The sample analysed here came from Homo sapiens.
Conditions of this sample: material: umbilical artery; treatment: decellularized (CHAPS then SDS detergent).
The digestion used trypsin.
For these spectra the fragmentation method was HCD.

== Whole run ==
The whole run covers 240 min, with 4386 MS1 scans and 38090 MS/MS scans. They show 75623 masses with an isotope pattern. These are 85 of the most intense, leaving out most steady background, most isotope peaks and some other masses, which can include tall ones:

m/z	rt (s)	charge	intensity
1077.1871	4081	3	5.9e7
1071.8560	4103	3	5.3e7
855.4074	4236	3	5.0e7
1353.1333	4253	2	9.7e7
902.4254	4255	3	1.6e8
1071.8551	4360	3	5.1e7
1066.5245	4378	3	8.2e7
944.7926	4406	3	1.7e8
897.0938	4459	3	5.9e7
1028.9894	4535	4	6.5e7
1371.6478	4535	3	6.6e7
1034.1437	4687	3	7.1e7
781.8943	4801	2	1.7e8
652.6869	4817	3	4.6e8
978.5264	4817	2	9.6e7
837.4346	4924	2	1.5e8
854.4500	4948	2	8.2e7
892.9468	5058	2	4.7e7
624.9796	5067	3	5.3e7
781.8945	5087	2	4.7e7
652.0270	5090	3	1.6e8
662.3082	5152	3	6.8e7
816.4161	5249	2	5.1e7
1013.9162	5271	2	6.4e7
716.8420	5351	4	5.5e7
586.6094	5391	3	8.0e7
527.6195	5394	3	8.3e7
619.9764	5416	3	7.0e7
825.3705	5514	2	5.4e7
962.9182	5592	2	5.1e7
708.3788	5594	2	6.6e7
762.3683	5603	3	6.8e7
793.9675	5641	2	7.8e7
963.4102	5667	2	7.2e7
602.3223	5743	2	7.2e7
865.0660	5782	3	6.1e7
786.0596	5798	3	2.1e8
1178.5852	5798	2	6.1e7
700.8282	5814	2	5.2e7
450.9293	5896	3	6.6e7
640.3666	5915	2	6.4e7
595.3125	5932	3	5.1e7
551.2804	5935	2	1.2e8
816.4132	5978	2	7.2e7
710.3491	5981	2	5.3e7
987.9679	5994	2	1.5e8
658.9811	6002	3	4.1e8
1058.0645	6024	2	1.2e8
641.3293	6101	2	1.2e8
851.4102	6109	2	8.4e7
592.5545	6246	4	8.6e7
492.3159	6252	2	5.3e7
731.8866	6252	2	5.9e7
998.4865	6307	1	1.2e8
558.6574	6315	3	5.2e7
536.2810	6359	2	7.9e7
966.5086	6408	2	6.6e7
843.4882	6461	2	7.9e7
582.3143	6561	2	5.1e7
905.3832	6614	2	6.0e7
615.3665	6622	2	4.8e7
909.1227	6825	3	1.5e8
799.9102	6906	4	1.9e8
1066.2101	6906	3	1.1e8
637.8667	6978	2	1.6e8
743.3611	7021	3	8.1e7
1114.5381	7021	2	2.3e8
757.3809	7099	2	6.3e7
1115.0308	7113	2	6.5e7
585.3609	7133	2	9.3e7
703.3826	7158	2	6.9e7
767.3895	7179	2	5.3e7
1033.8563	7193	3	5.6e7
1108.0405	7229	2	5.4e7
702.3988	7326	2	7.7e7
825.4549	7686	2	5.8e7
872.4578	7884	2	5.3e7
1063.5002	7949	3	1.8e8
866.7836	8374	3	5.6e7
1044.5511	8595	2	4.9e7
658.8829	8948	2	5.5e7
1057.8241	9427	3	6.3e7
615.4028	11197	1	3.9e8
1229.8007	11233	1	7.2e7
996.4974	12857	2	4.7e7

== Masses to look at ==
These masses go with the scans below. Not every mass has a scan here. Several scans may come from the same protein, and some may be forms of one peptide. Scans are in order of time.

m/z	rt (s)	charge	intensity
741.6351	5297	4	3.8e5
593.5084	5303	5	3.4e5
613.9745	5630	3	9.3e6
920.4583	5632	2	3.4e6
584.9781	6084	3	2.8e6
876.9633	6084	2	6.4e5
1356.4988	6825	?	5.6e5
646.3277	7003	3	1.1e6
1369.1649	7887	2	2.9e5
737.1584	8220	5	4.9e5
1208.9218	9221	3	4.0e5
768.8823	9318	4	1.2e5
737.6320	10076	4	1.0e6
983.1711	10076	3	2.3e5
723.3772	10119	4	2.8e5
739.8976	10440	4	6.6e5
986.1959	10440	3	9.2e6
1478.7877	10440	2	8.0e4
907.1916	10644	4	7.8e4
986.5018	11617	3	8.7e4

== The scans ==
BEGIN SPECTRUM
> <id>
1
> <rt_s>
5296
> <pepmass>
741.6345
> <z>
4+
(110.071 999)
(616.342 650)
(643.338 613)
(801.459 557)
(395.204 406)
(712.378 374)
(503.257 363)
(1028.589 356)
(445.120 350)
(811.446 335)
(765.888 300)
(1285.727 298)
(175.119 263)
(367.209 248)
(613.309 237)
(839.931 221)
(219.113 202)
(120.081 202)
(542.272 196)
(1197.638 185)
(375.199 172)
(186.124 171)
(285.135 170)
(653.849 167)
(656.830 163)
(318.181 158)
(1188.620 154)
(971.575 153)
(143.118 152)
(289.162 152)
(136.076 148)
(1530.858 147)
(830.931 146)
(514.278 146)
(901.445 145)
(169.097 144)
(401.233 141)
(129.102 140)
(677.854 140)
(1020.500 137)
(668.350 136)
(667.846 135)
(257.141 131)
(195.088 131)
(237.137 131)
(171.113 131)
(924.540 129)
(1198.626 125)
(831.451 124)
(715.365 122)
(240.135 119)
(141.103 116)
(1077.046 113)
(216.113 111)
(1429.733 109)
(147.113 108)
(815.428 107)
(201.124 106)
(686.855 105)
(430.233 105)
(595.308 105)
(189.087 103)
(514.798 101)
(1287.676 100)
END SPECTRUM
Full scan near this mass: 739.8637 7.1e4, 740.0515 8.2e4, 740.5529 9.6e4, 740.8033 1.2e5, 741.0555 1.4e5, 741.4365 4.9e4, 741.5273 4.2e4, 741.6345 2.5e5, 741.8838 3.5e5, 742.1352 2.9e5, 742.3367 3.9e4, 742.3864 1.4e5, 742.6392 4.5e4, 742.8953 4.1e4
Assignment: GTVHFAVVITDGHVTGSPC[Carbamidomethyl]GGIK[Carbamidomethyl]LQAER (0.90)
From: Collagen alpha-2(VI) chain (COL6A2, P12110)
Assignments:
175.119	y1+
375.199	y3+
503.257	y4+
616.342	y5+
801.459	y6+
401.233	y6++
1028.589	y9+
514.798	y9++
1188.620	y10+
643.338	y11++
686.855	y12++
1429.733	y13+
715.365	y13++
765.888	y14++
815.428	y15++
1020.500	y19++
1077.046	y20++
395.204	b4+
542.272	b5+
613.309	b6+
712.378	b7+
811.446	b8+
924.540	b9+
1197.638	b12+
667.846	b13++
839.931	b17++
677.854	y12-H2O++
240.135	b3-H2O+
830.931	b17-H2O++
367.209	a4+
514.278	a5+
143.118	internal AV-CO
171.113	internal AV
195.088	internal GH
201.124	internal TV
219.113	internal FA
237.137	internal VH
257.141	internal HF-CO
285.135	internal HF
318.181	internal FAV
110.071	imm. H
120.081	imm. F
668.350	b13++ iso1
1198.626	b12+ iso1

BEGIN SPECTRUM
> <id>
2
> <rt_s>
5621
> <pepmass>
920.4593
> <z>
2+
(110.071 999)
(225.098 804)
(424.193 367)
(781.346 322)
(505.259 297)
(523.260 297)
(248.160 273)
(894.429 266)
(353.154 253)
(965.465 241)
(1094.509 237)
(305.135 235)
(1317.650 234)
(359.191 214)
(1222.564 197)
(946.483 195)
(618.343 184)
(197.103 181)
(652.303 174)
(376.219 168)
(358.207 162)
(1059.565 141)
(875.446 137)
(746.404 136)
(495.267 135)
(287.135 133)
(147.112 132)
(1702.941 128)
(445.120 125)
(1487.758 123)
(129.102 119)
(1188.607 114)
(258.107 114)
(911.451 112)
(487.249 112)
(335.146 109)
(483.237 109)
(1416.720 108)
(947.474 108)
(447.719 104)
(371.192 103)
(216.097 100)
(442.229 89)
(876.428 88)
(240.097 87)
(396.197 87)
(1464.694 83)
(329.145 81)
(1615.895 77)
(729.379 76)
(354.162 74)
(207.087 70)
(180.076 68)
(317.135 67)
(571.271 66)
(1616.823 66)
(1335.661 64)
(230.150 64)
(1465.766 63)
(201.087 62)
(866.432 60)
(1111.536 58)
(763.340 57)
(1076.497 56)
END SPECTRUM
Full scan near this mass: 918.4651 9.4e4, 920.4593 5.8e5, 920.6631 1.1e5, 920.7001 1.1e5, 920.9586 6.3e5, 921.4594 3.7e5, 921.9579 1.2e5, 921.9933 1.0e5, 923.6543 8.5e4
Assignment: HSQAVEELAEQLEQTK (0.99)
From: Myosin-9 (MYH9, P35579)
Assignments:
147.112	y1+
248.160	y2+
376.219	y3+
505.259	y4+
618.343	y5+
746.404	y6+
875.446	y7+
946.483	y8+
1059.565	y9+
1188.607	y10+
1317.650	y11+
1416.720	y12+
1487.758	y13+
225.098	b2+
353.154	b3+
424.193	b4+
523.260	b5+
652.303	b6+
781.346	b7+
894.429	b8+
447.719	b8++
965.465	b9+
483.237	b9++
1094.509	b10+
1222.564	b11+
1335.661	b12+
1464.694	b13+
129.102	y1-H2O+
230.150	y2-H2O+
358.207	y3-H2O+
359.191	y3-NH3+
487.249	y4-H2O+
729.379	y6-NH3+
207.087	b2-H2O+
335.146	b3-H2O+
763.340	b7-H2O+
1076.497	b10-H2O+
197.103	a2+
396.197	a4+
495.267	a5+
866.432	a8+
911.451	precursor-H2O++
201.087	internal AE
216.097	internal SQ
240.097	internal EQ-H2O
258.107	internal EQ
287.135	internal SQA
329.145	internal AEQ
371.192	internal EQL
442.229	internal LAEQ
110.071	imm. H
354.162	b3+ iso1
947.474	y8+ iso1

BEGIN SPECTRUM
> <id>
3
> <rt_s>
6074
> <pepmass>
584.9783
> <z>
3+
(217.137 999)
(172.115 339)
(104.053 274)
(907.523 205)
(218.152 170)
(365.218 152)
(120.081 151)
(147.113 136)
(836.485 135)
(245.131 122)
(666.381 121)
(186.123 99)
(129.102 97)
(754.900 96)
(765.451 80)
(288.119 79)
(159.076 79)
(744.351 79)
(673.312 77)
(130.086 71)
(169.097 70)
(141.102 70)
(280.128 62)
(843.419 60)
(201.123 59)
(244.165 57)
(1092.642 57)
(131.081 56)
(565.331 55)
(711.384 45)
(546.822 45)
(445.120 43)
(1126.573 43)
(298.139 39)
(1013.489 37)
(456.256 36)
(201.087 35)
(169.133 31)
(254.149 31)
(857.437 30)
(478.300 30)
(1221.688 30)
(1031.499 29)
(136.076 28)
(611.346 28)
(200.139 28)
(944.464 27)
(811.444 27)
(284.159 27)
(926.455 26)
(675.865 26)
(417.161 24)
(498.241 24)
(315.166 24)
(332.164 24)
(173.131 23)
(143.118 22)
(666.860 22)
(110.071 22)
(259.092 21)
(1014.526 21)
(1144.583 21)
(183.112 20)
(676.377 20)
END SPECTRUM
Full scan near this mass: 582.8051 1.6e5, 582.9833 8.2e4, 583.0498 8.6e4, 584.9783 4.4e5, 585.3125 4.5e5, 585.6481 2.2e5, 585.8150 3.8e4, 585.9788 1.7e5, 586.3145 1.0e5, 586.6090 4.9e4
Assignment: MLSAEEK[Carbamidomethyl]AAVTSLFAK (0.90)
From: Hemoglobin fetal subunit beta (P02081, Bos taurus) (or a close relative), a common contaminant
Assignments:
147.113	y1+
218.152	y2+
365.218	y3+
183.112	y3++
478.300	y4+
565.331	y5+
666.381	y6+
765.451	y7+
836.485	y8+
907.523	y9+
1092.642	y10+
546.822	y10++
1221.688	y11+
611.346	y11++
675.865	y12++
711.384	y13++
754.900	y14++
811.444	y15++
245.131	b2+
332.164	b3+
129.102	y1-H2O+
130.086	y1-NH3+
200.139	y2-H2O+
201.123	y2-NH3+
666.860	y12-H2O++
217.137	a2+
131.081	internal SA-CO
159.076	internal SA
201.087	internal AE
259.092	internal EE
288.119	internal SAE
315.166	internal EK[Carbamidomethyl]
417.161	internal SAEE
104.053	imm. M
120.081	imm. F
676.377	y12++ iso1

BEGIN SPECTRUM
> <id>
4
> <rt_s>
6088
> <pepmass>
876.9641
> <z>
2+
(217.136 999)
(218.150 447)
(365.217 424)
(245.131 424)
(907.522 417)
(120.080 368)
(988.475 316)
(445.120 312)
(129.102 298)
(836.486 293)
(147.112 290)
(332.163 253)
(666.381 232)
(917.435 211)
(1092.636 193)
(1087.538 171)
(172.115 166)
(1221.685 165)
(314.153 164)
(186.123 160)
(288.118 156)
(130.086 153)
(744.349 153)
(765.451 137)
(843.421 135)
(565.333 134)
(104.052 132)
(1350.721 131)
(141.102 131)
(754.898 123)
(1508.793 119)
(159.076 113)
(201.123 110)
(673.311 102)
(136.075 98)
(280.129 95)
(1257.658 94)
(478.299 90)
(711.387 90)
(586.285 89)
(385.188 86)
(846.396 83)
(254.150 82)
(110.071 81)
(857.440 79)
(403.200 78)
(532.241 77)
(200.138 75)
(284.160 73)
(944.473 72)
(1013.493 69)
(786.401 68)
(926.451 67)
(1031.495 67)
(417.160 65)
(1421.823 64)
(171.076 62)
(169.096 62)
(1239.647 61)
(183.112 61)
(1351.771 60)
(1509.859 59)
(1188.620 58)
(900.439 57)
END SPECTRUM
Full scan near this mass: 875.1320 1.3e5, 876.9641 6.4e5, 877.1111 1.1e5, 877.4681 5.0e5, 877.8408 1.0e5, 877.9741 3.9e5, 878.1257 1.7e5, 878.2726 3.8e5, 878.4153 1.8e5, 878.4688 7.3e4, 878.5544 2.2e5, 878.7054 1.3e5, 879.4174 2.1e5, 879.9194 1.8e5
Same neutral mass as scan 3, at another charge and at about the same time. Shared peaks include scan 3's y6+, y7+, y8+, y9+, y10+, y11+, y13++ and y14++.
Assignment: MLSAEEK[Carbamidomethyl]AAVTSLFAK (0.90)
From: Hemoglobin fetal subunit beta (P02081, Bos taurus) (or a close relative), a common contaminant
Assignments:
147.112	y1+
218.150	y2+
365.217	y3+
478.299	y4+
565.333	y5+
666.381	y6+
765.451	y7+
836.486	y8+
907.522	y9+
1092.636	y10+
1221.685	y11+
1350.721	y12+
711.387	y13++
1508.793	y14+
754.898	y14++
245.131	b2+
332.163	b3+
403.200	b4+
532.241	b5+
846.396	b7+
917.435	b8+
988.475	b9+
1087.538	b10+
129.102	y1-H2O+
130.086	y1-NH3+
200.138	y2-H2O+
201.123	y2-NH3+
314.153	b3-H2O+
385.188	b4-H2O+
586.285	b11-NH3++
217.136	a2+
159.076	internal SA
288.118	internal SAE
417.160	internal SAEE
104.052	imm. M
120.080	imm. F

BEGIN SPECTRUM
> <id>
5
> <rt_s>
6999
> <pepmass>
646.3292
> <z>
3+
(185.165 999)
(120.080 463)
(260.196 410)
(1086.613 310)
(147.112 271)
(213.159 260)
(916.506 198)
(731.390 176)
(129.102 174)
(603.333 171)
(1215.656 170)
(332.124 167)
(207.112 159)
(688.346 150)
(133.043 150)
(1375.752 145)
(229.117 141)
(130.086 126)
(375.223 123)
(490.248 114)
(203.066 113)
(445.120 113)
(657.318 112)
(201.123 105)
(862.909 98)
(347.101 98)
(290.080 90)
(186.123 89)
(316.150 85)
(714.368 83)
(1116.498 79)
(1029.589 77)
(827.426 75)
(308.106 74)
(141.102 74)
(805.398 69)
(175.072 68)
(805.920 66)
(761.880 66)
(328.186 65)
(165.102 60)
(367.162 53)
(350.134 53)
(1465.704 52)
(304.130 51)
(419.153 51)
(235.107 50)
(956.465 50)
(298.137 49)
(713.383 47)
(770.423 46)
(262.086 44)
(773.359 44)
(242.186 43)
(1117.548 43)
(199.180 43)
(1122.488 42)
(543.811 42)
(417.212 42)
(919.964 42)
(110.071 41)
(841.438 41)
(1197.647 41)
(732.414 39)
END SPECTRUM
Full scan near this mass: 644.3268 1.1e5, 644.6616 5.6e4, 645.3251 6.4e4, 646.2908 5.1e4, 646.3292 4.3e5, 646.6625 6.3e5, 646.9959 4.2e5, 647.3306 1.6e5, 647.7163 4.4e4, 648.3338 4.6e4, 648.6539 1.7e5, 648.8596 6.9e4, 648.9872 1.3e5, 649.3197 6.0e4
Assignment: VLDSFC[Carbamidomethyl]EGLK[Carbamidomethyl]QLDDLK (0.90)
From: Hemoglobin fetal subunit beta (P02081, Bos taurus) (or a close relative), a common contaminant
Assignments:
147.112	y1+
260.196	y2+
375.223	y3+
490.248	y4+
603.333	y5+
731.390	y6+
916.506	y7+
1029.589	y8+
1086.613	y9+
543.811	y9++
1215.656	y10+
688.346	y11++
761.880	y12++
805.398	y13++
862.909	y14++
213.159	b2+
328.186	b3+
129.102	y1-H2O+
130.086	y1-NH3+
242.186	y2-H2O+
713.383	y6-H2O+
714.368	y6-NH3+
1197.647	y10-H2O+
773.359	b13-NH3++
185.165	a2+
175.072	internal DS-CO
201.123	internal LD-CO
203.066	internal DS
207.112	internal SF-CO
229.117	internal LD
235.107	internal SF
262.086	internal C[Carbamidomethyl]E-CO
290.080	internal C[Carbamidomethyl]E
298.137	internal LDS-H2O
308.106	internal FC[Carbamidomethyl]
316.150	internal LDS
332.124	internal DSF-H2O
347.101	internal C[Carbamidomethyl]EG
350.134	internal DSF
120.080	imm. F
133.043	imm. C(cam)

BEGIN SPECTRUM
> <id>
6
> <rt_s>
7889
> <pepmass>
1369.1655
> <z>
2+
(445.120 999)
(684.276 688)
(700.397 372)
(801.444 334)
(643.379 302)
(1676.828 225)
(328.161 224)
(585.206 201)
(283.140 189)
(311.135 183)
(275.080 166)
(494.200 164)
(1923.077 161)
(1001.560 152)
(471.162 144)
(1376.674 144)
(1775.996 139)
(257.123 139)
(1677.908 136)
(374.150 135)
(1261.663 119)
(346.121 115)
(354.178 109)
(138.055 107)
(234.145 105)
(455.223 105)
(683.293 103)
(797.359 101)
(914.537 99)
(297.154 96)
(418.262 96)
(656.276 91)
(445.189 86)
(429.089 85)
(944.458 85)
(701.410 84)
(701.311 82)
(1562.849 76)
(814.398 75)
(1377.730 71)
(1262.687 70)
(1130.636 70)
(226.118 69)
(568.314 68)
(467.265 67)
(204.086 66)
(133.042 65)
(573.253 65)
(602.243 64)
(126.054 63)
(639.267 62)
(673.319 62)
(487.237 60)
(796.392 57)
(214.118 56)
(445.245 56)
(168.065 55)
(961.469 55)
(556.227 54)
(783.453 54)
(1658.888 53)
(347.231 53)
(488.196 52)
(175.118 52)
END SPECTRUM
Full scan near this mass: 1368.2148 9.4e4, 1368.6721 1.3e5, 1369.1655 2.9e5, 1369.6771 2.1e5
Assignment: QGAAC[Carbamidomethyl]NVLFVNSVDMESLTGPQAISK via the M+1 peak (0.75) / QGAAC[Carbamidomethyl]NVLFVN[Deamidated]SVDMESLTGPQAISK (0.10) / something else (0.15)
The extra dalton could be deamidation or an isotope peak.
From: Tensin-1 (TNS1, Q9HBL0)
Assignments, assuming the first:
234.145	y2+
347.231	y3+
418.262	y4+
643.379	y6+
700.397	y7+
801.444	y8+
914.537	y9+
1001.560	y10+
1130.636	y11+
1261.663	y12+
1376.674	y13+
1676.828	y16+
257.123	b3+
328.161	b4+
488.196	b5+
602.243	b6+
701.311	b7+
814.398	b8+
961.469	b9+
783.453	y8-H2O+
311.135	b4-NH3+
471.162	b5-NH3+
585.206	b6-NH3+
683.293	b7-H2O+
684.276	b7-NH3+
796.392	b8-H2O+
797.359	b8-NH3+
944.458	b9-NH3+
673.319	a7+
214.118	internal NV
226.118	internal PQ
275.080	internal C[Carbamidomethyl]N
283.140	internal GPQ
297.154	internal PQA
346.121	internal AC[Carbamidomethyl]N
354.178	internal GPQA
374.150	internal C[Carbamidomethyl]NV
445.189	internal AC[Carbamidomethyl]NV
487.237	internal C[Carbamidomethyl]NVL
133.042	imm. C(cam)
701.410	y7+ iso1
1262.687	y12+ iso1

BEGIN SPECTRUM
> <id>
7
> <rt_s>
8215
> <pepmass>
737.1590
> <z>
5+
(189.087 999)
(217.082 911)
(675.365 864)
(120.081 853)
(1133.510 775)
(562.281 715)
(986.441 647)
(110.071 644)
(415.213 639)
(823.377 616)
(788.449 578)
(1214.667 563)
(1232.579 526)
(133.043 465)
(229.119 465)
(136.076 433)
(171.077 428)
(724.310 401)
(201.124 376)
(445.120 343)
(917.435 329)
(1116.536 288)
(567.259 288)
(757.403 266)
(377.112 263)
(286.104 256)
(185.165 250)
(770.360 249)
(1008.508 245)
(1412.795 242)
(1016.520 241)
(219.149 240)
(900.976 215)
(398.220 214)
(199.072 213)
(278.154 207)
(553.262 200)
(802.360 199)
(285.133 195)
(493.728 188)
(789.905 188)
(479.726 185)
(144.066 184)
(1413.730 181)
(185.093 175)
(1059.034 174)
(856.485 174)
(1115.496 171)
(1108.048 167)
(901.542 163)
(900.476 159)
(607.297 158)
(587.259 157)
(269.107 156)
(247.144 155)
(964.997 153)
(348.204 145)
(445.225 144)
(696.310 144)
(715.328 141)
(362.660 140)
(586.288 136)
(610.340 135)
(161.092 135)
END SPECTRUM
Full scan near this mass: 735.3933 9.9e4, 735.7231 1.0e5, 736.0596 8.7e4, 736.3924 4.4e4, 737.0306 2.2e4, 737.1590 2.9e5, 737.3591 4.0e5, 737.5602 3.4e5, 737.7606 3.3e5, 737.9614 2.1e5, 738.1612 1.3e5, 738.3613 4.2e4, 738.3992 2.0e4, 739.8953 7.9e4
Assignment: TDC[Carbamidomethyl]PIHVYFVLDTSESVTM[Carbamidomethyl]QSPTDILLFHMK (0.35) / TDC[Carbamidomethyl]PIHVYFVLD[Carbamidomethyl]TSESVTMQSPTDILLFHMK (0.20) / TDC[Carbamidomethyl]PIHVYFVLDTSE[Carbamidomethyl]SVTMQSPTDILLFHMK (0.10) / something else (0.35)
The site of the modification is ambiguous.
From: Collagen alpha-2(VI) chain (COL6A2, P12110), if the peptide is right
Assignments, assuming the first:
278.154	y2+
415.213	y3+
562.281	y4+
675.365	y5+
788.449	y6+
901.542	y7+
1214.667	y10+
217.082	b2+
377.112	b3+
724.310	b6+
362.660	b6++
823.377	b7+
986.441	b8+
493.728	b8++
1133.510	b9+
567.259	b9++
1232.579	b10+
1008.508	y17-H2O++
199.072	b2-H2O+
1115.496	b9-H2O+
189.087	a2+
696.310	a6+
185.093	internal SP
201.124	internal VT
219.149	internal FV-CO
229.119	internal LD
247.144	internal FV
269.107	internal HM
285.133	internal FH
348.204	internal PIH
398.220	internal LFH
610.340	internal PIHVY
757.403	internal PIHVYF
110.071	imm. H
120.081	imm. F
133.043	imm. C(cam)
136.076	imm. Y

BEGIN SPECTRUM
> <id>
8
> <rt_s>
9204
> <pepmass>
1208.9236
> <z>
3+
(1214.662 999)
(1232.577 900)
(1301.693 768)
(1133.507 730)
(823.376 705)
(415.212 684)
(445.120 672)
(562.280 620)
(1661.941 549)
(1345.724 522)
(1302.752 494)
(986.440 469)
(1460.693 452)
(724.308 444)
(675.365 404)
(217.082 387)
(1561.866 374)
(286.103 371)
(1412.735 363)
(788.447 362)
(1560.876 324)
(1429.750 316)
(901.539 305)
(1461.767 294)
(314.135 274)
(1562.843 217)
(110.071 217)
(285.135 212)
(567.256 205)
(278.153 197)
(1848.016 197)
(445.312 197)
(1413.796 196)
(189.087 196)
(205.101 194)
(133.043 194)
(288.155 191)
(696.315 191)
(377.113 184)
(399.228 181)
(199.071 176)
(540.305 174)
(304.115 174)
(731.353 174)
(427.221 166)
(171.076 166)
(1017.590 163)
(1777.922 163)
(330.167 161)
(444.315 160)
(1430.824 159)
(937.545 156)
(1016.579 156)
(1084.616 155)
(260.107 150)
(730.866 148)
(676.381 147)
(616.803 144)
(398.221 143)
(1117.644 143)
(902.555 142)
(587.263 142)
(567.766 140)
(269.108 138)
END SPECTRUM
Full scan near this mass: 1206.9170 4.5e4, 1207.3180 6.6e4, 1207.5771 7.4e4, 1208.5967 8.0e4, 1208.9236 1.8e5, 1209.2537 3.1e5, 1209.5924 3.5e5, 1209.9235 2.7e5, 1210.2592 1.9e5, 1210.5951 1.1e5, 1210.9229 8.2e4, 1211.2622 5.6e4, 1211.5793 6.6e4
Assignment: TDC[Carbamidomethyl]PIHVYFVLDTSESVTMQSPTDILLFHMK (0.99)
From: Collagen alpha-2(VI) chain (COL6A2, P12110)
Assignments:
278.153	y2+
415.212	y3+
562.280	y4+
675.365	y5+
788.447	y6+
901.539	y7+
1214.662	y10+
1301.693	y11+
1429.750	y12+
217.082	b2+
377.113	b3+
724.308	b6+
823.376	b7+
986.440	b8+
1133.507	b9+
567.256	b9++
1232.577	b10+
1460.693	b12+
1412.735	y12-NH3+
199.071	b2-H2O+
189.087	a2+
696.315	a6+
260.107	internal MQ
269.108	internal HM
285.135	internal FH
286.103	internal DTS-H2O
288.155	internal SVT
304.115	internal DTS
314.135	internal PTD
330.167	internal LDT
398.221	internal LFH
427.221	internal PTDI
540.305	internal PTDIL
110.071	imm. H
133.043	imm. C(cam)
567.766	b9++ iso1
902.555	y7+ iso1

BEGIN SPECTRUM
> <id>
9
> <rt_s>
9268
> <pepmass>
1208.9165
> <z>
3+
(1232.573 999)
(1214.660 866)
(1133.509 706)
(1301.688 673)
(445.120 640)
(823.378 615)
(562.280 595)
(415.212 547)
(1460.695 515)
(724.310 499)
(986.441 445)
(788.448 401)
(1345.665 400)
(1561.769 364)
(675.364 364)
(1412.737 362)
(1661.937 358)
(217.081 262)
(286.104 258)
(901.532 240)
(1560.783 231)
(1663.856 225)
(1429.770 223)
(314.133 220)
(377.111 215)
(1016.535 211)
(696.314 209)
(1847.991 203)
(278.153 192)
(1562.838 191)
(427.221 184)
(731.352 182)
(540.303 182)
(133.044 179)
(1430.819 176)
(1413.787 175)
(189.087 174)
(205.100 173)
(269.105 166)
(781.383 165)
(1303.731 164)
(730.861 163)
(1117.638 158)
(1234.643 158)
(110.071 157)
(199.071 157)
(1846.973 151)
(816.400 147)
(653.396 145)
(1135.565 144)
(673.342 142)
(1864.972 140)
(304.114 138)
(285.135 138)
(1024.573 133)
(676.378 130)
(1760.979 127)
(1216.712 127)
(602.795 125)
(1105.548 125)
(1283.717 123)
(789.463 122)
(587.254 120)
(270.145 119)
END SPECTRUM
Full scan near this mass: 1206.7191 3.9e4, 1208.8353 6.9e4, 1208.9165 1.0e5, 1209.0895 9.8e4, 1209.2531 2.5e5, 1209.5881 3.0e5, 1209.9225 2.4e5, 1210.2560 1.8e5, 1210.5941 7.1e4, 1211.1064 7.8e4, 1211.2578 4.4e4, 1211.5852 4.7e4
The same precursor as scan 8. The peaks in common include scan 8's y3+, y4+, y5+, y6+, y7+, y10+, y11+ and y12+.
Assignment: TDC[Carbamidomethyl]PIHVYFVLDTSESVTMQSPTDILLFHMK (0.99)
From: Collagen alpha-2(VI) chain (COL6A2, P12110)
Assignments:
278.153	y2+
415.212	y3+
562.280	y4+
675.364	y5+
788.448	y6+
901.532	y7+
1214.660	y10+
1301.688	y11+
1429.770	y12+
1560.783	y13+
217.081	b2+
377.111	b3+
587.254	b5+
724.310	b6+
823.378	b7+
986.441	b8+
1133.509	b9+
1232.573	b10+
1345.665	b11+
673.342	b11++
1460.695	b12+
730.861	b12++
781.383	b13++
1412.737	y12-NH3+
199.071	b2-H2O+
189.087	a2+
696.314	a6+
269.105	internal HM
285.135	internal FH
286.104	internal DTS-H2O
304.114	internal DTS
314.133	internal PTD
427.221	internal PTDI
540.303	internal PTDIL
653.396	internal PTDILL
110.071	imm. H
133.044	imm. C(cam)
676.378	y5+ iso1
731.352	b12++ iso1
789.463	y6+ iso1
1561.769	y13+ iso1

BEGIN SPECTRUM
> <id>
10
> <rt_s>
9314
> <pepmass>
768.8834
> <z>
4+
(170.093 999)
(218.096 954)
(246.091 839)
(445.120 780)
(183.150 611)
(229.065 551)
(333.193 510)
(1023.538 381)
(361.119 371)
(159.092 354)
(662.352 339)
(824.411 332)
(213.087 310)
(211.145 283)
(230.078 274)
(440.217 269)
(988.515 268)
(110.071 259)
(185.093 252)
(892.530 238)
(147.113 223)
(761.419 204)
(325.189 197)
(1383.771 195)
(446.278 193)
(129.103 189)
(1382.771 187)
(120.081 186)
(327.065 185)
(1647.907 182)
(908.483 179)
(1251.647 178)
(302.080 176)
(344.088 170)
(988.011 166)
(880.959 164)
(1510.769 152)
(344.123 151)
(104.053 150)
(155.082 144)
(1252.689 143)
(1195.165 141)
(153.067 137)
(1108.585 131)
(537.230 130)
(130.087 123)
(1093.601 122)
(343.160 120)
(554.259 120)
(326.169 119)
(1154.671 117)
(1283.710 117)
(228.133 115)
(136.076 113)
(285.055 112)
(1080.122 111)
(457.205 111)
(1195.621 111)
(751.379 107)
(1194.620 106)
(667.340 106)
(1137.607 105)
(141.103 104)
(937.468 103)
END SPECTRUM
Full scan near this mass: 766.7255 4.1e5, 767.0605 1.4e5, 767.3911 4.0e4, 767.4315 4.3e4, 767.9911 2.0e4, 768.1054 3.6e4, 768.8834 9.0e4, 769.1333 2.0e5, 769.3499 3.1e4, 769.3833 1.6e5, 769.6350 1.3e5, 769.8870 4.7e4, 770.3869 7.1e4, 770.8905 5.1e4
Assignment: NMDPLNDNIATLLHQSSDK[Carbamidomethyl]FVSELWK (0.90)
From: Myosin-9 (MYH9, P35579)
Assignments:
147.113	y1+
333.193	y2+
446.278	y3+
662.352	y5+
761.419	y6+
908.483	y7+
1093.601	y8+
1510.769	y12+
824.411	y13++
880.959	y14++
988.011	y16++
1023.538	y17++
1194.620	y20++
1251.647	y21++
246.091	b2+
361.119	b3+
129.103	y1-H2O+
130.087	y1-NH3+
229.065	b2-NH3+
344.088	b3-NH3+
218.096	a2+
183.150	internal PL-CO
185.093	internal DP-CO
211.145	internal PL
213.087	internal DP
228.133	internal LN
230.078	internal ND
325.189	internal PLN
326.169	internal DPL
343.160	internal LND
344.123	internal MDP
440.217	internal DPLN
457.205	internal LNDN
554.259	internal PLNDN
667.340	internal PLNDNI
104.053	imm. M
110.071	imm. H
120.081	imm. F
159.092	imm. W
988.515	y16++ iso1

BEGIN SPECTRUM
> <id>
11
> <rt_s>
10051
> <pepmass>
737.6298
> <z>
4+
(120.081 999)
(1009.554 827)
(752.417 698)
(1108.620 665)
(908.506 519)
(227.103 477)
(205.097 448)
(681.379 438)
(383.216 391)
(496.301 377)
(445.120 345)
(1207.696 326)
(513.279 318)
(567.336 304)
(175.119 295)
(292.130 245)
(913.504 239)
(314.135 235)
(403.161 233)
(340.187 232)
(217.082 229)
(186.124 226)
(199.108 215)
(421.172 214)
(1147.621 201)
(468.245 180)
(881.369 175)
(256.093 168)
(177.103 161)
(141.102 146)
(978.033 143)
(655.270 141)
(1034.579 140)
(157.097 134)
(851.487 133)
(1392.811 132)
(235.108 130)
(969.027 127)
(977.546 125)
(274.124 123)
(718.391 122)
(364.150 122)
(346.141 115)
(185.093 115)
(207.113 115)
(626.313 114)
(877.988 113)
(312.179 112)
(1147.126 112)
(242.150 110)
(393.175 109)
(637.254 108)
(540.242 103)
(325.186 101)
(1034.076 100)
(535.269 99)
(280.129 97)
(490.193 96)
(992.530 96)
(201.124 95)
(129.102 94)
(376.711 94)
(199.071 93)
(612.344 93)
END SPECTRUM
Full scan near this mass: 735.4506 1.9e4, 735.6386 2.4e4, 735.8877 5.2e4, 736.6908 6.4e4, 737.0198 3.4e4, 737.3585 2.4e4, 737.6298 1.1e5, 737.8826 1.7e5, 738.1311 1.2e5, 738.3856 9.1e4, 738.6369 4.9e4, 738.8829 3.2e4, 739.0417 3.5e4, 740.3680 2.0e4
Assignment: FGSEFSPELQASFQK[Carbamidomethyl]VVTGVANALAHR (0.85) / something else (0.15)
From: Hemoglobin fetal subunit beta (P02081, Bos taurus) (or a close relative), a common contaminant
Assignments:
175.119	y1+
312.179	y2+
383.216	y3+
496.301	y4+
567.336	y5+
681.379	y6+
752.417	y7+
376.711	y7++
851.487	y8+
908.506	y9+
1009.554	y10+
1108.620	y11+
1207.696	y12+
1392.811	y13+
877.988	y16++
913.504	y17++
1034.076	y19++
1147.126	y21++
205.097	b2+
292.130	b3+
421.172	b4+
655.270	b6+
881.369	b8+
992.530	y10-NH3+
969.027	y18-NH3++
403.161	b4-H2O+
177.103	a2+
393.175	a4+
129.102	internal GV-CO
157.097	internal GV
185.093	internal SP
199.071	internal SE-H2O
199.108	internal PE-CO
201.124	internal VT
207.113	internal FS-CO
217.082	internal SE
227.103	internal PE
235.108	internal FS
242.150	internal LQ
314.135	internal SPE
340.187	internal PEL
346.141	internal SEF-H2O
364.150	internal SEF
468.245	internal PELQ
626.313	internal PELQAS
120.081	imm. F
1034.579	y19++ iso1
1147.621	y21++ iso1

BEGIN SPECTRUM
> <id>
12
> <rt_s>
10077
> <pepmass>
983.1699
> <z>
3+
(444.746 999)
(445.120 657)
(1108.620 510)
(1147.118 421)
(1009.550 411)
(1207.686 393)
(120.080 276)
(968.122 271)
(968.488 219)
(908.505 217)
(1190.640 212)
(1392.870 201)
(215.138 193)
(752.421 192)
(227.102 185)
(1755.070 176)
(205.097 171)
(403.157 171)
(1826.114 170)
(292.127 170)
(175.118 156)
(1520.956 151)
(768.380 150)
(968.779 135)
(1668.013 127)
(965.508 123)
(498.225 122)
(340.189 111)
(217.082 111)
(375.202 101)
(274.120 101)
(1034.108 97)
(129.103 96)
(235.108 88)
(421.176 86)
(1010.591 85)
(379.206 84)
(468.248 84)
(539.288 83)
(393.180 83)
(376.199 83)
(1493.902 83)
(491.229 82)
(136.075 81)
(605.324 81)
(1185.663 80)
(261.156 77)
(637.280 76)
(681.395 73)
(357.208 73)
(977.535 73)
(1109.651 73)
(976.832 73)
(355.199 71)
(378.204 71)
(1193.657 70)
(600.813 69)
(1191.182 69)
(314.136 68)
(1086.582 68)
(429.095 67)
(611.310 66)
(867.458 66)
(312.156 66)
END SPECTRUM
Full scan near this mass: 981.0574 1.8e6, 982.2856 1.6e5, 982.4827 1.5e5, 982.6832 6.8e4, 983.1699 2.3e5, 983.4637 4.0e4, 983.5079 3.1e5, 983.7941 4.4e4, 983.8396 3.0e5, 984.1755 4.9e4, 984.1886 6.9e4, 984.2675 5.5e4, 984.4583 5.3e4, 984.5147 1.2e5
Same neutral mass as scan 11, in a different charge state and at about the same time. Recurring here: scan 11's b4+, y1+, y7+, y9+, y10+, y11+, y12+ and y21++.
Assignment: FGSEFSPELQASFQK[Carbamidomethyl]VVTGVANALAHR (0.70) / something else (0.30)
From: Hemoglobin fetal subunit beta (P02081, Bos taurus) (or a close relative), a common contaminant, if the peptide is right
Assignments:
175.118	y1+
752.421	y7+
908.505	y9+
1009.550	y10+
1108.620	y11+
1207.686	y12+
977.535	y18++
1147.118	y21++
1190.640	y22++
205.097	b2+
292.127	b3+
421.176	b4+
274.120	b3-H2O+
403.157	b4-H2O+
393.180	a4+
314.136	internal SPE
340.189	internal PEL
357.208	internal VVTG
468.248	internal PELQ
539.288	internal PELQA
120.080	imm. F

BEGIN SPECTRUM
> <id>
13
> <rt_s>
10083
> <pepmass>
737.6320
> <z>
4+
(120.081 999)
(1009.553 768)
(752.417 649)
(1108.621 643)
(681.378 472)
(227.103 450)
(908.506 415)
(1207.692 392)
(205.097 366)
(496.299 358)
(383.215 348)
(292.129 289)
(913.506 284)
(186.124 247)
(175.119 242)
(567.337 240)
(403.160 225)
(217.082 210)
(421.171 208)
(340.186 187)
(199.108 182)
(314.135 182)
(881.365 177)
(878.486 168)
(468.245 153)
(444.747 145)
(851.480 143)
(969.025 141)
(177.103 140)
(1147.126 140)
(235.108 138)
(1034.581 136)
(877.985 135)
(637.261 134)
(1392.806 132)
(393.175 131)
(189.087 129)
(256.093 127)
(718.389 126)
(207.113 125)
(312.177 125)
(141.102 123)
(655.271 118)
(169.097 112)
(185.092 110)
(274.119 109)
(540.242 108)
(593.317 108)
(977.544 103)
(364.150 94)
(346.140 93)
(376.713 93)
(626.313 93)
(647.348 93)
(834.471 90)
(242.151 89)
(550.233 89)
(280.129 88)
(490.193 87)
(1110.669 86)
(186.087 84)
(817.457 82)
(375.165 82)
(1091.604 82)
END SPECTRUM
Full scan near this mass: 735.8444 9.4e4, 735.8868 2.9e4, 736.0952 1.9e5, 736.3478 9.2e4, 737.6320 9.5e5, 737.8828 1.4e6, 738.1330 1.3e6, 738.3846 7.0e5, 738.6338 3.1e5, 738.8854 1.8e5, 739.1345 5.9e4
Same precursor as scan 11. Shared peaks include that scan's y9+, y10+, y11+, y12+, y13+, y16++, y17++ and y21++.
Assignment: FGSEFSPELQASFQK[Carbamidomethyl]VVTGVANALAHR (0.90)
From: Hemoglobin fetal subunit beta (P02081, Bos taurus) (or a close relative), a common contaminant
Assignments:
175.119	y1+
312.177	y2+
383.215	y3+
496.299	y4+
567.337	y5+
681.378	y6+
752.417	y7+
376.713	y7++
851.480	y8+
908.506	y9+
1009.553	y10+
1108.621	y11+
1207.692	y12+
1392.806	y13+
834.471	y15++
877.985	y16++
913.506	y17++
1147.126	y21++
205.097	b2+
292.129	b3+
421.171	b4+
655.271	b6+
881.365	b8+
1091.604	y11-NH3+
969.025	y18-NH3++
274.119	b3-H2O+
403.160	b4-H2O+
550.233	b5-H2O+
637.261	b6-H2O+
177.103	a2+
393.175	a4+
185.092	internal SP
186.087	internal AN
189.087	internal SE-CO
199.108	internal PE-CO
207.113	internal FS-CO
217.082	internal SE
227.103	internal PE
235.108	internal FS
242.151	internal LQ
314.135	internal SPE
340.186	internal PEL
346.140	internal SEF-H2O
364.150	internal SEF
468.245	internal PELQ
626.313	internal PELQAS
120.081	imm. F
878.486	y16++ iso1

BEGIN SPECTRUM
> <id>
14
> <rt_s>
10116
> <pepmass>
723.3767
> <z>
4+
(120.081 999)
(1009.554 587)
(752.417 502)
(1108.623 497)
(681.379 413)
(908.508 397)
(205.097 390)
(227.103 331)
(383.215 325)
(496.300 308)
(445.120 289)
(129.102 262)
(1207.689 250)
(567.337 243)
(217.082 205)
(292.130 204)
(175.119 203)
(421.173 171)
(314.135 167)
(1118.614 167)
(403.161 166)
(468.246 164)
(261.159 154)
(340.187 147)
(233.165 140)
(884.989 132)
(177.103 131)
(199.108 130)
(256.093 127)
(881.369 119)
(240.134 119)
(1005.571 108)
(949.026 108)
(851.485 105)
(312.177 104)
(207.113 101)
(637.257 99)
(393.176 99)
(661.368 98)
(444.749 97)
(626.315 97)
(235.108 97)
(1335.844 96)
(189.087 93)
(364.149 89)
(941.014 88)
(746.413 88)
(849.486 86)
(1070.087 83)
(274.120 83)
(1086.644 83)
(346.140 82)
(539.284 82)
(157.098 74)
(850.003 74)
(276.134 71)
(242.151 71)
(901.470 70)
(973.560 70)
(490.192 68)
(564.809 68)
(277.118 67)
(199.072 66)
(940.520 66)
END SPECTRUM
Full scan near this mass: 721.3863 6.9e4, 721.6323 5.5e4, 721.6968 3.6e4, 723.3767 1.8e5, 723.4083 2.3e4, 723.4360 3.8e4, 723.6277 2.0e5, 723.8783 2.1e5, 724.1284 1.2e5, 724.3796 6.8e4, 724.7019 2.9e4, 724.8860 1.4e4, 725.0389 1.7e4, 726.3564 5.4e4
Against scan 11, this peptide measures about 57.01 Da lighter. Shared peaks include that scan's y5+, y6+, y7+, y8+, y9+, y10+, y11+ and y12+. Moved by the same mass, divided by the ion's charge: scan 11's y17++ to 884.989, y19++ to 1005.571, y21++ to 1118.614.
Assignment: FGSEFSPELQASFQKVVTGVANALAHR (0.99)
From: Hemoglobin fetal subunit beta (P02081, Bos taurus) (or a close relative), a common contaminant
Assignments:
175.119	y1+
312.177	y2+
383.215	y3+
496.300	y4+
567.337	y5+
681.379	y6+
752.417	y7+
851.485	y8+
908.508	y9+
1009.554	y10+
1108.623	y11+
1207.689	y12+
884.989	y17++
949.026	y18++
1005.571	y19++
1070.087	y20++
1118.614	y21++
205.097	b2+
292.130	b3+
421.173	b4+
881.369	b8+
940.520	y18-NH3++
274.120	b3-H2O+
403.161	b4-H2O+
637.257	b6-H2O+
177.103	a2+
393.176	a4+
129.102	internal GV-CO
157.098	internal GV
189.087	internal SE-CO
199.072	internal SE-H2O
199.108	internal PE-CO
207.113	internal FS-CO
217.082	internal SE
227.103	internal PE
235.108	internal FS
242.151	internal LQ
276.134	internal FQ
277.118	internal EF
314.135	internal SPE
340.187	internal PEL
346.140	internal SEF-H2O
364.149	internal SEF
468.246	internal PELQ
539.284	internal PELQA
626.315	internal PELQAS
120.081	imm. F
941.014	y18-NH3++ iso1

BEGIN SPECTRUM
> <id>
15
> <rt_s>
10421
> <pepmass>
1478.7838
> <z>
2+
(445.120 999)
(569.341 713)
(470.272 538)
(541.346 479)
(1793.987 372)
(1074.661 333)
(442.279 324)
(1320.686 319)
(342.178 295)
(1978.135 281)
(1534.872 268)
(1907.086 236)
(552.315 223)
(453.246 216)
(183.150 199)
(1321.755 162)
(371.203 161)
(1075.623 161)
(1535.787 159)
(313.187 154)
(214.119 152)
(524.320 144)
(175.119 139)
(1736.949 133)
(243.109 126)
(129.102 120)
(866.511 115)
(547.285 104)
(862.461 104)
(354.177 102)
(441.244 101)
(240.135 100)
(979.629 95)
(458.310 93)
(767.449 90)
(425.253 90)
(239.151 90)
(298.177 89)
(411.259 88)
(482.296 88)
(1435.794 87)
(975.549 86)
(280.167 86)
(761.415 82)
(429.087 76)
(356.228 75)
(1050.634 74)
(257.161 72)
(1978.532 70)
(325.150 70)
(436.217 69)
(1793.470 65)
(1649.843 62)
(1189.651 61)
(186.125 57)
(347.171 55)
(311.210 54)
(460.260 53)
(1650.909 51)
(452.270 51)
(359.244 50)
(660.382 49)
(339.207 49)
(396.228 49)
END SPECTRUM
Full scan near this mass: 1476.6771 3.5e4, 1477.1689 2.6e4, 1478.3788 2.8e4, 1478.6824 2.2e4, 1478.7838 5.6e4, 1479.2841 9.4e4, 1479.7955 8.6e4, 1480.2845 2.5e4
Assignment: KQNVVPTVLALGSDVDMDVLTTLSLGDR (0.99)
From: Collagen alpha-2(VI) chain (COL6A2, P12110)
Assignments:
175.119	y1+
347.171	y3+
460.260	y4+
547.285	y5+
761.415	y7+
862.461	y8+
975.549	y9+
1189.651	y11+
1320.686	y12+
257.161	b2+
371.203	b3+
470.272	b4+
569.341	b5+
767.449	b7+
866.511	b8+
1050.634	b10+
239.151	b2-H2O+
240.135	b2-NH3+
354.177	b3-NH3+
452.270	b4-H2O+
453.246	b4-NH3+
552.315	b5-NH3+
442.279	a4+
541.346	a5+
280.167	internal VPT-H2O
298.177	internal VPT
313.187	internal NVV
342.178	internal QNV
411.259	internal PTVL
441.244	internal QNVV
482.296	internal PTVLA

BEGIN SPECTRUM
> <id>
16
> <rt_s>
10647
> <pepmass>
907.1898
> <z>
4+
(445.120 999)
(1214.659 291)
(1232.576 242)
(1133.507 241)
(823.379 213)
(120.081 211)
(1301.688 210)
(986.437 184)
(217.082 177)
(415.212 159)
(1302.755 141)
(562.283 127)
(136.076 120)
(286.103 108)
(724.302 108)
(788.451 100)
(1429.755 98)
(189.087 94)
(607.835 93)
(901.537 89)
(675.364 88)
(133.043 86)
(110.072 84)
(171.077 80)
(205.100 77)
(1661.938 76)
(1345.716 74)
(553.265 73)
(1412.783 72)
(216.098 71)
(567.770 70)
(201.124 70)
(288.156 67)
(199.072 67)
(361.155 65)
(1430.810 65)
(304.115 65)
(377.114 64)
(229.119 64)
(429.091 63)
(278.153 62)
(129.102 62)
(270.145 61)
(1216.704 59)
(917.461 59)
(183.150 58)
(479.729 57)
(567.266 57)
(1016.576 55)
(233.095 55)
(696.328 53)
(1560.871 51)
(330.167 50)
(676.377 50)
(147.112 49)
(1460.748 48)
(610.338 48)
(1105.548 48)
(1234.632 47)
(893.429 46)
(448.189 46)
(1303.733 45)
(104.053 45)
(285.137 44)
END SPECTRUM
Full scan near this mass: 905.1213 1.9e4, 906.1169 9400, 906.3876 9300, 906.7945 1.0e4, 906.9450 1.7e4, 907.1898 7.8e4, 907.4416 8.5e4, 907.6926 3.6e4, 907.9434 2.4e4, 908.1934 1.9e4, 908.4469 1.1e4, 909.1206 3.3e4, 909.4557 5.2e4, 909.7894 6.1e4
Assignment: TDC[Carbamidomethyl]PIHVYFVLDTSESVTMQSPTDILLFHMK via the M+1 peak (0.85) / something else (0.15)
From: Collagen alpha-2(VI) chain (COL6A2, P12110)
Assignments:
147.112	y1+
278.153	y2+
415.212	y3+
562.283	y4+
675.364	y5+
788.451	y6+
901.537	y7+
1214.659	y10+
607.835	y10++
1301.688	y11+
1429.755	y12+
217.082	b2+
377.114	b3+
724.302	b6+
823.379	b7+
986.437	b8+
1133.507	b9+
567.266	b9++
1232.576	b10+
129.102	y1-H2O+
199.072	b2-H2O+
189.087	a2+
201.124	internal VT
205.100	internal TM-CO
216.098	internal QS
229.119	internal LD
233.095	internal TM
270.145	internal SVT-H2O
285.137	internal FH
286.103	internal DTS-H2O
288.156	internal SVT
304.115	internal DTS
330.167	internal LDT
361.155	internal TMQ
448.189	internal TMQS
610.338	internal PIHVY
104.053	imm. M
110.072	imm. H
120.081	imm. F
133.043	imm. C(cam)
136.076	imm. Y
567.770	b9++ iso1
676.377	y5+ iso1

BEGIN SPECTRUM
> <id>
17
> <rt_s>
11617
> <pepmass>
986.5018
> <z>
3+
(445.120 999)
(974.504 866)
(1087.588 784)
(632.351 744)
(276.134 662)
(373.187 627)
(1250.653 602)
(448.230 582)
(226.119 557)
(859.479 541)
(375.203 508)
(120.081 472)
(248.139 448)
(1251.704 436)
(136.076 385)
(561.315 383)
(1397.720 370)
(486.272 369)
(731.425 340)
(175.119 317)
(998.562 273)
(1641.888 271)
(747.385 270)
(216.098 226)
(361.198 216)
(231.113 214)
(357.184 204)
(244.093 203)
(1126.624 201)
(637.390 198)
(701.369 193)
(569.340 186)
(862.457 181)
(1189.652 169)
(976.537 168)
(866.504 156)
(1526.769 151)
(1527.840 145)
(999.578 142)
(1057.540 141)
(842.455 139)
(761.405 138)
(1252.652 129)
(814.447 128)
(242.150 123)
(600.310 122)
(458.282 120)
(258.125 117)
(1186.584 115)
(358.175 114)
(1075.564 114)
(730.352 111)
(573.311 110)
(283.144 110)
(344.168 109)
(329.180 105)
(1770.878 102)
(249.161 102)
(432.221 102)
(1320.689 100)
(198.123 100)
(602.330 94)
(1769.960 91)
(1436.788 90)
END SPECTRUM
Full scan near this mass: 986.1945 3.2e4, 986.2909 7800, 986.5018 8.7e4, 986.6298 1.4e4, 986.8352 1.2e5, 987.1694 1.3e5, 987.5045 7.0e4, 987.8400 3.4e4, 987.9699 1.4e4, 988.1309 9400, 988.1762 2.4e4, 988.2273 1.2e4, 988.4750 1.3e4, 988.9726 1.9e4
Assignment: QFVPQFISQLQNEFYLDQVALSWR via the M+1 peak (0.40) / QFVPQFISQLQN[Deamidated]EFYLDQVALSWR (0.30) / QFVPQFISQLQ[Deamidated]NEFYLDQVALSWR (0.15) / something else (0.15)
From: Collagen alpha-2(VI) chain (COL6A2, P12110)
Assignments, assuming the first:
175.119	y1+
361.198	y2+
448.230	y3+
561.315	y4+
632.351	y5+
731.425	y6+
859.479	y7+
974.504	y8+
1087.588	y9+
1250.653	y10+
1397.720	y11+
1526.769	y12+
276.134	b2+
375.203	b3+
600.310	b5+
747.385	b6+
1075.564	b9+
344.168	y2-NH3+
258.125	b2-H2O+
358.175	b3-NH3+
730.352	b6-NH3+
842.455	b7-H2O+
1057.540	b9-H2O+
248.139	a2+
198.123	internal PQ-CO
216.098	internal SQ
226.119	internal PQ
242.150	internal QL
244.093	internal NE
329.180	internal ISQ
373.187	internal PQF
486.272	internal PQFI
573.311	internal PQFIS
701.369	internal PQFISQ
120.081	imm. F
136.076	imm. Y

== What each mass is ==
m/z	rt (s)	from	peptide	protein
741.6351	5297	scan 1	GTVHFAVVITDGHVTGSPC[Carbamidomethyl]GGIK[Carbamidomethyl]LQAER	COL6A2
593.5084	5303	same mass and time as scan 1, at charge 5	GTVHFAVVITDGHVTGSPC[Carbamidomethyl]GGIK[Carbamidomethyl]LQAER	COL6A2
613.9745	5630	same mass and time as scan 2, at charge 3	HSQAVEELAEQLEQTK	MYH9
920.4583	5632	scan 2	HSQAVEELAEQLEQTK	MYH9
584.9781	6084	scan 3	MLSAEEK[Carbamidomethyl]AAVTSLFAK	Hemoglobin fetal subunit beta (P02081) of Bos taurus (or a close relative), a contaminant
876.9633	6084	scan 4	MLSAEEK[Carbamidomethyl]AAVTSLFAK	Hemoglobin fetal subunit beta (P02081) of Bos taurus (or a close relative), a contaminant
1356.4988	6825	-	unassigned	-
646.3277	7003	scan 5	VLDSFC[Carbamidomethyl]EGLK[Carbamidomethyl]QLDDLK	Hemoglobin fetal subunit beta (P02081) of Bos taurus (or a close relative), a contaminant
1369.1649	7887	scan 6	QGAAC[Carbamidomethyl]NVLFVNSVDMESLTGPQAISK via the M+1 peak (uncertain)	TNS1
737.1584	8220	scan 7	TDC[Carbamidomethyl]PIHVYFVLDTSESVTM[Carbamidomethyl]QSPTDILLFHMK (only a guess)	COL6A2, if the peptide is right
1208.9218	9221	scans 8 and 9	TDC[Carbamidomethyl]PIHVYFVLDTSESVTMQSPTDILLFHMK	COL6A2
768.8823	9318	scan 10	NMDPLNDNIATLLHQSSDK[Carbamidomethyl]FVSELWK	MYH9
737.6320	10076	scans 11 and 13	FGSEFSPELQASFQK[Carbamidomethyl]VVTGVANALAHR	Hemoglobin fetal subunit beta (P02081) of Bos taurus (or a close relative), a contaminant
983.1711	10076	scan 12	FGSEFSPELQASFQK[Carbamidomethyl]VVTGVANALAHR (uncertain)	Hemoglobin fetal subunit beta (P02081) of Bos taurus (or a close relative), a contaminant, if the peptide is right
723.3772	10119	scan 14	FGSEFSPELQASFQKVVTGVANALAHR	Hemoglobin fetal subunit beta (P02081) of Bos taurus (or a close relative), a contaminant
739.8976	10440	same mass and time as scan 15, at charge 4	KQNVVPTVLALGSDVDMDVLTTLSLGDR	COL6A2
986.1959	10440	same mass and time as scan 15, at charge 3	KQNVVPTVLALGSDVDMDVLTTLSLGDR	COL6A2
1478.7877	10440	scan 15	KQNVVPTVLALGSDVDMDVLTTLSLGDR	COL6A2
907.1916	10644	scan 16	TDC[Carbamidomethyl]PIHVYFVLDTSESVTMQSPTDILLFHMK via the M+1 peak	COL6A2
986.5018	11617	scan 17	QFVPQFISQLQNEFYLDQVALSWR via the M+1 peak (modification uncertain)	COL6A2

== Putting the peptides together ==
- Scans 1, 8, 9, 15, 16 and 17: 4 peptides of Collagen alpha-2(VI) chain (COL6A2, P12110). These scans cover residues 41-95, 152-179 and 966-993 of its 1019 residues. Scan 7 may belong here too.
- Scans 2 and 10: 2 peptides of Myosin-9 (MYH9, P35579). These scans cover residues 588-613 and 1194-1209 of its 1960 residues.
- Scans 3, 4, 5, 11, 13 and 14: 3 peptides of Hemoglobin fetal subunit beta (P02081, Bos taurus), a common contaminant. These scans cover residues 1-16, 66-81 and 117-143 of its 145 residues. Scan 12 may belong here too.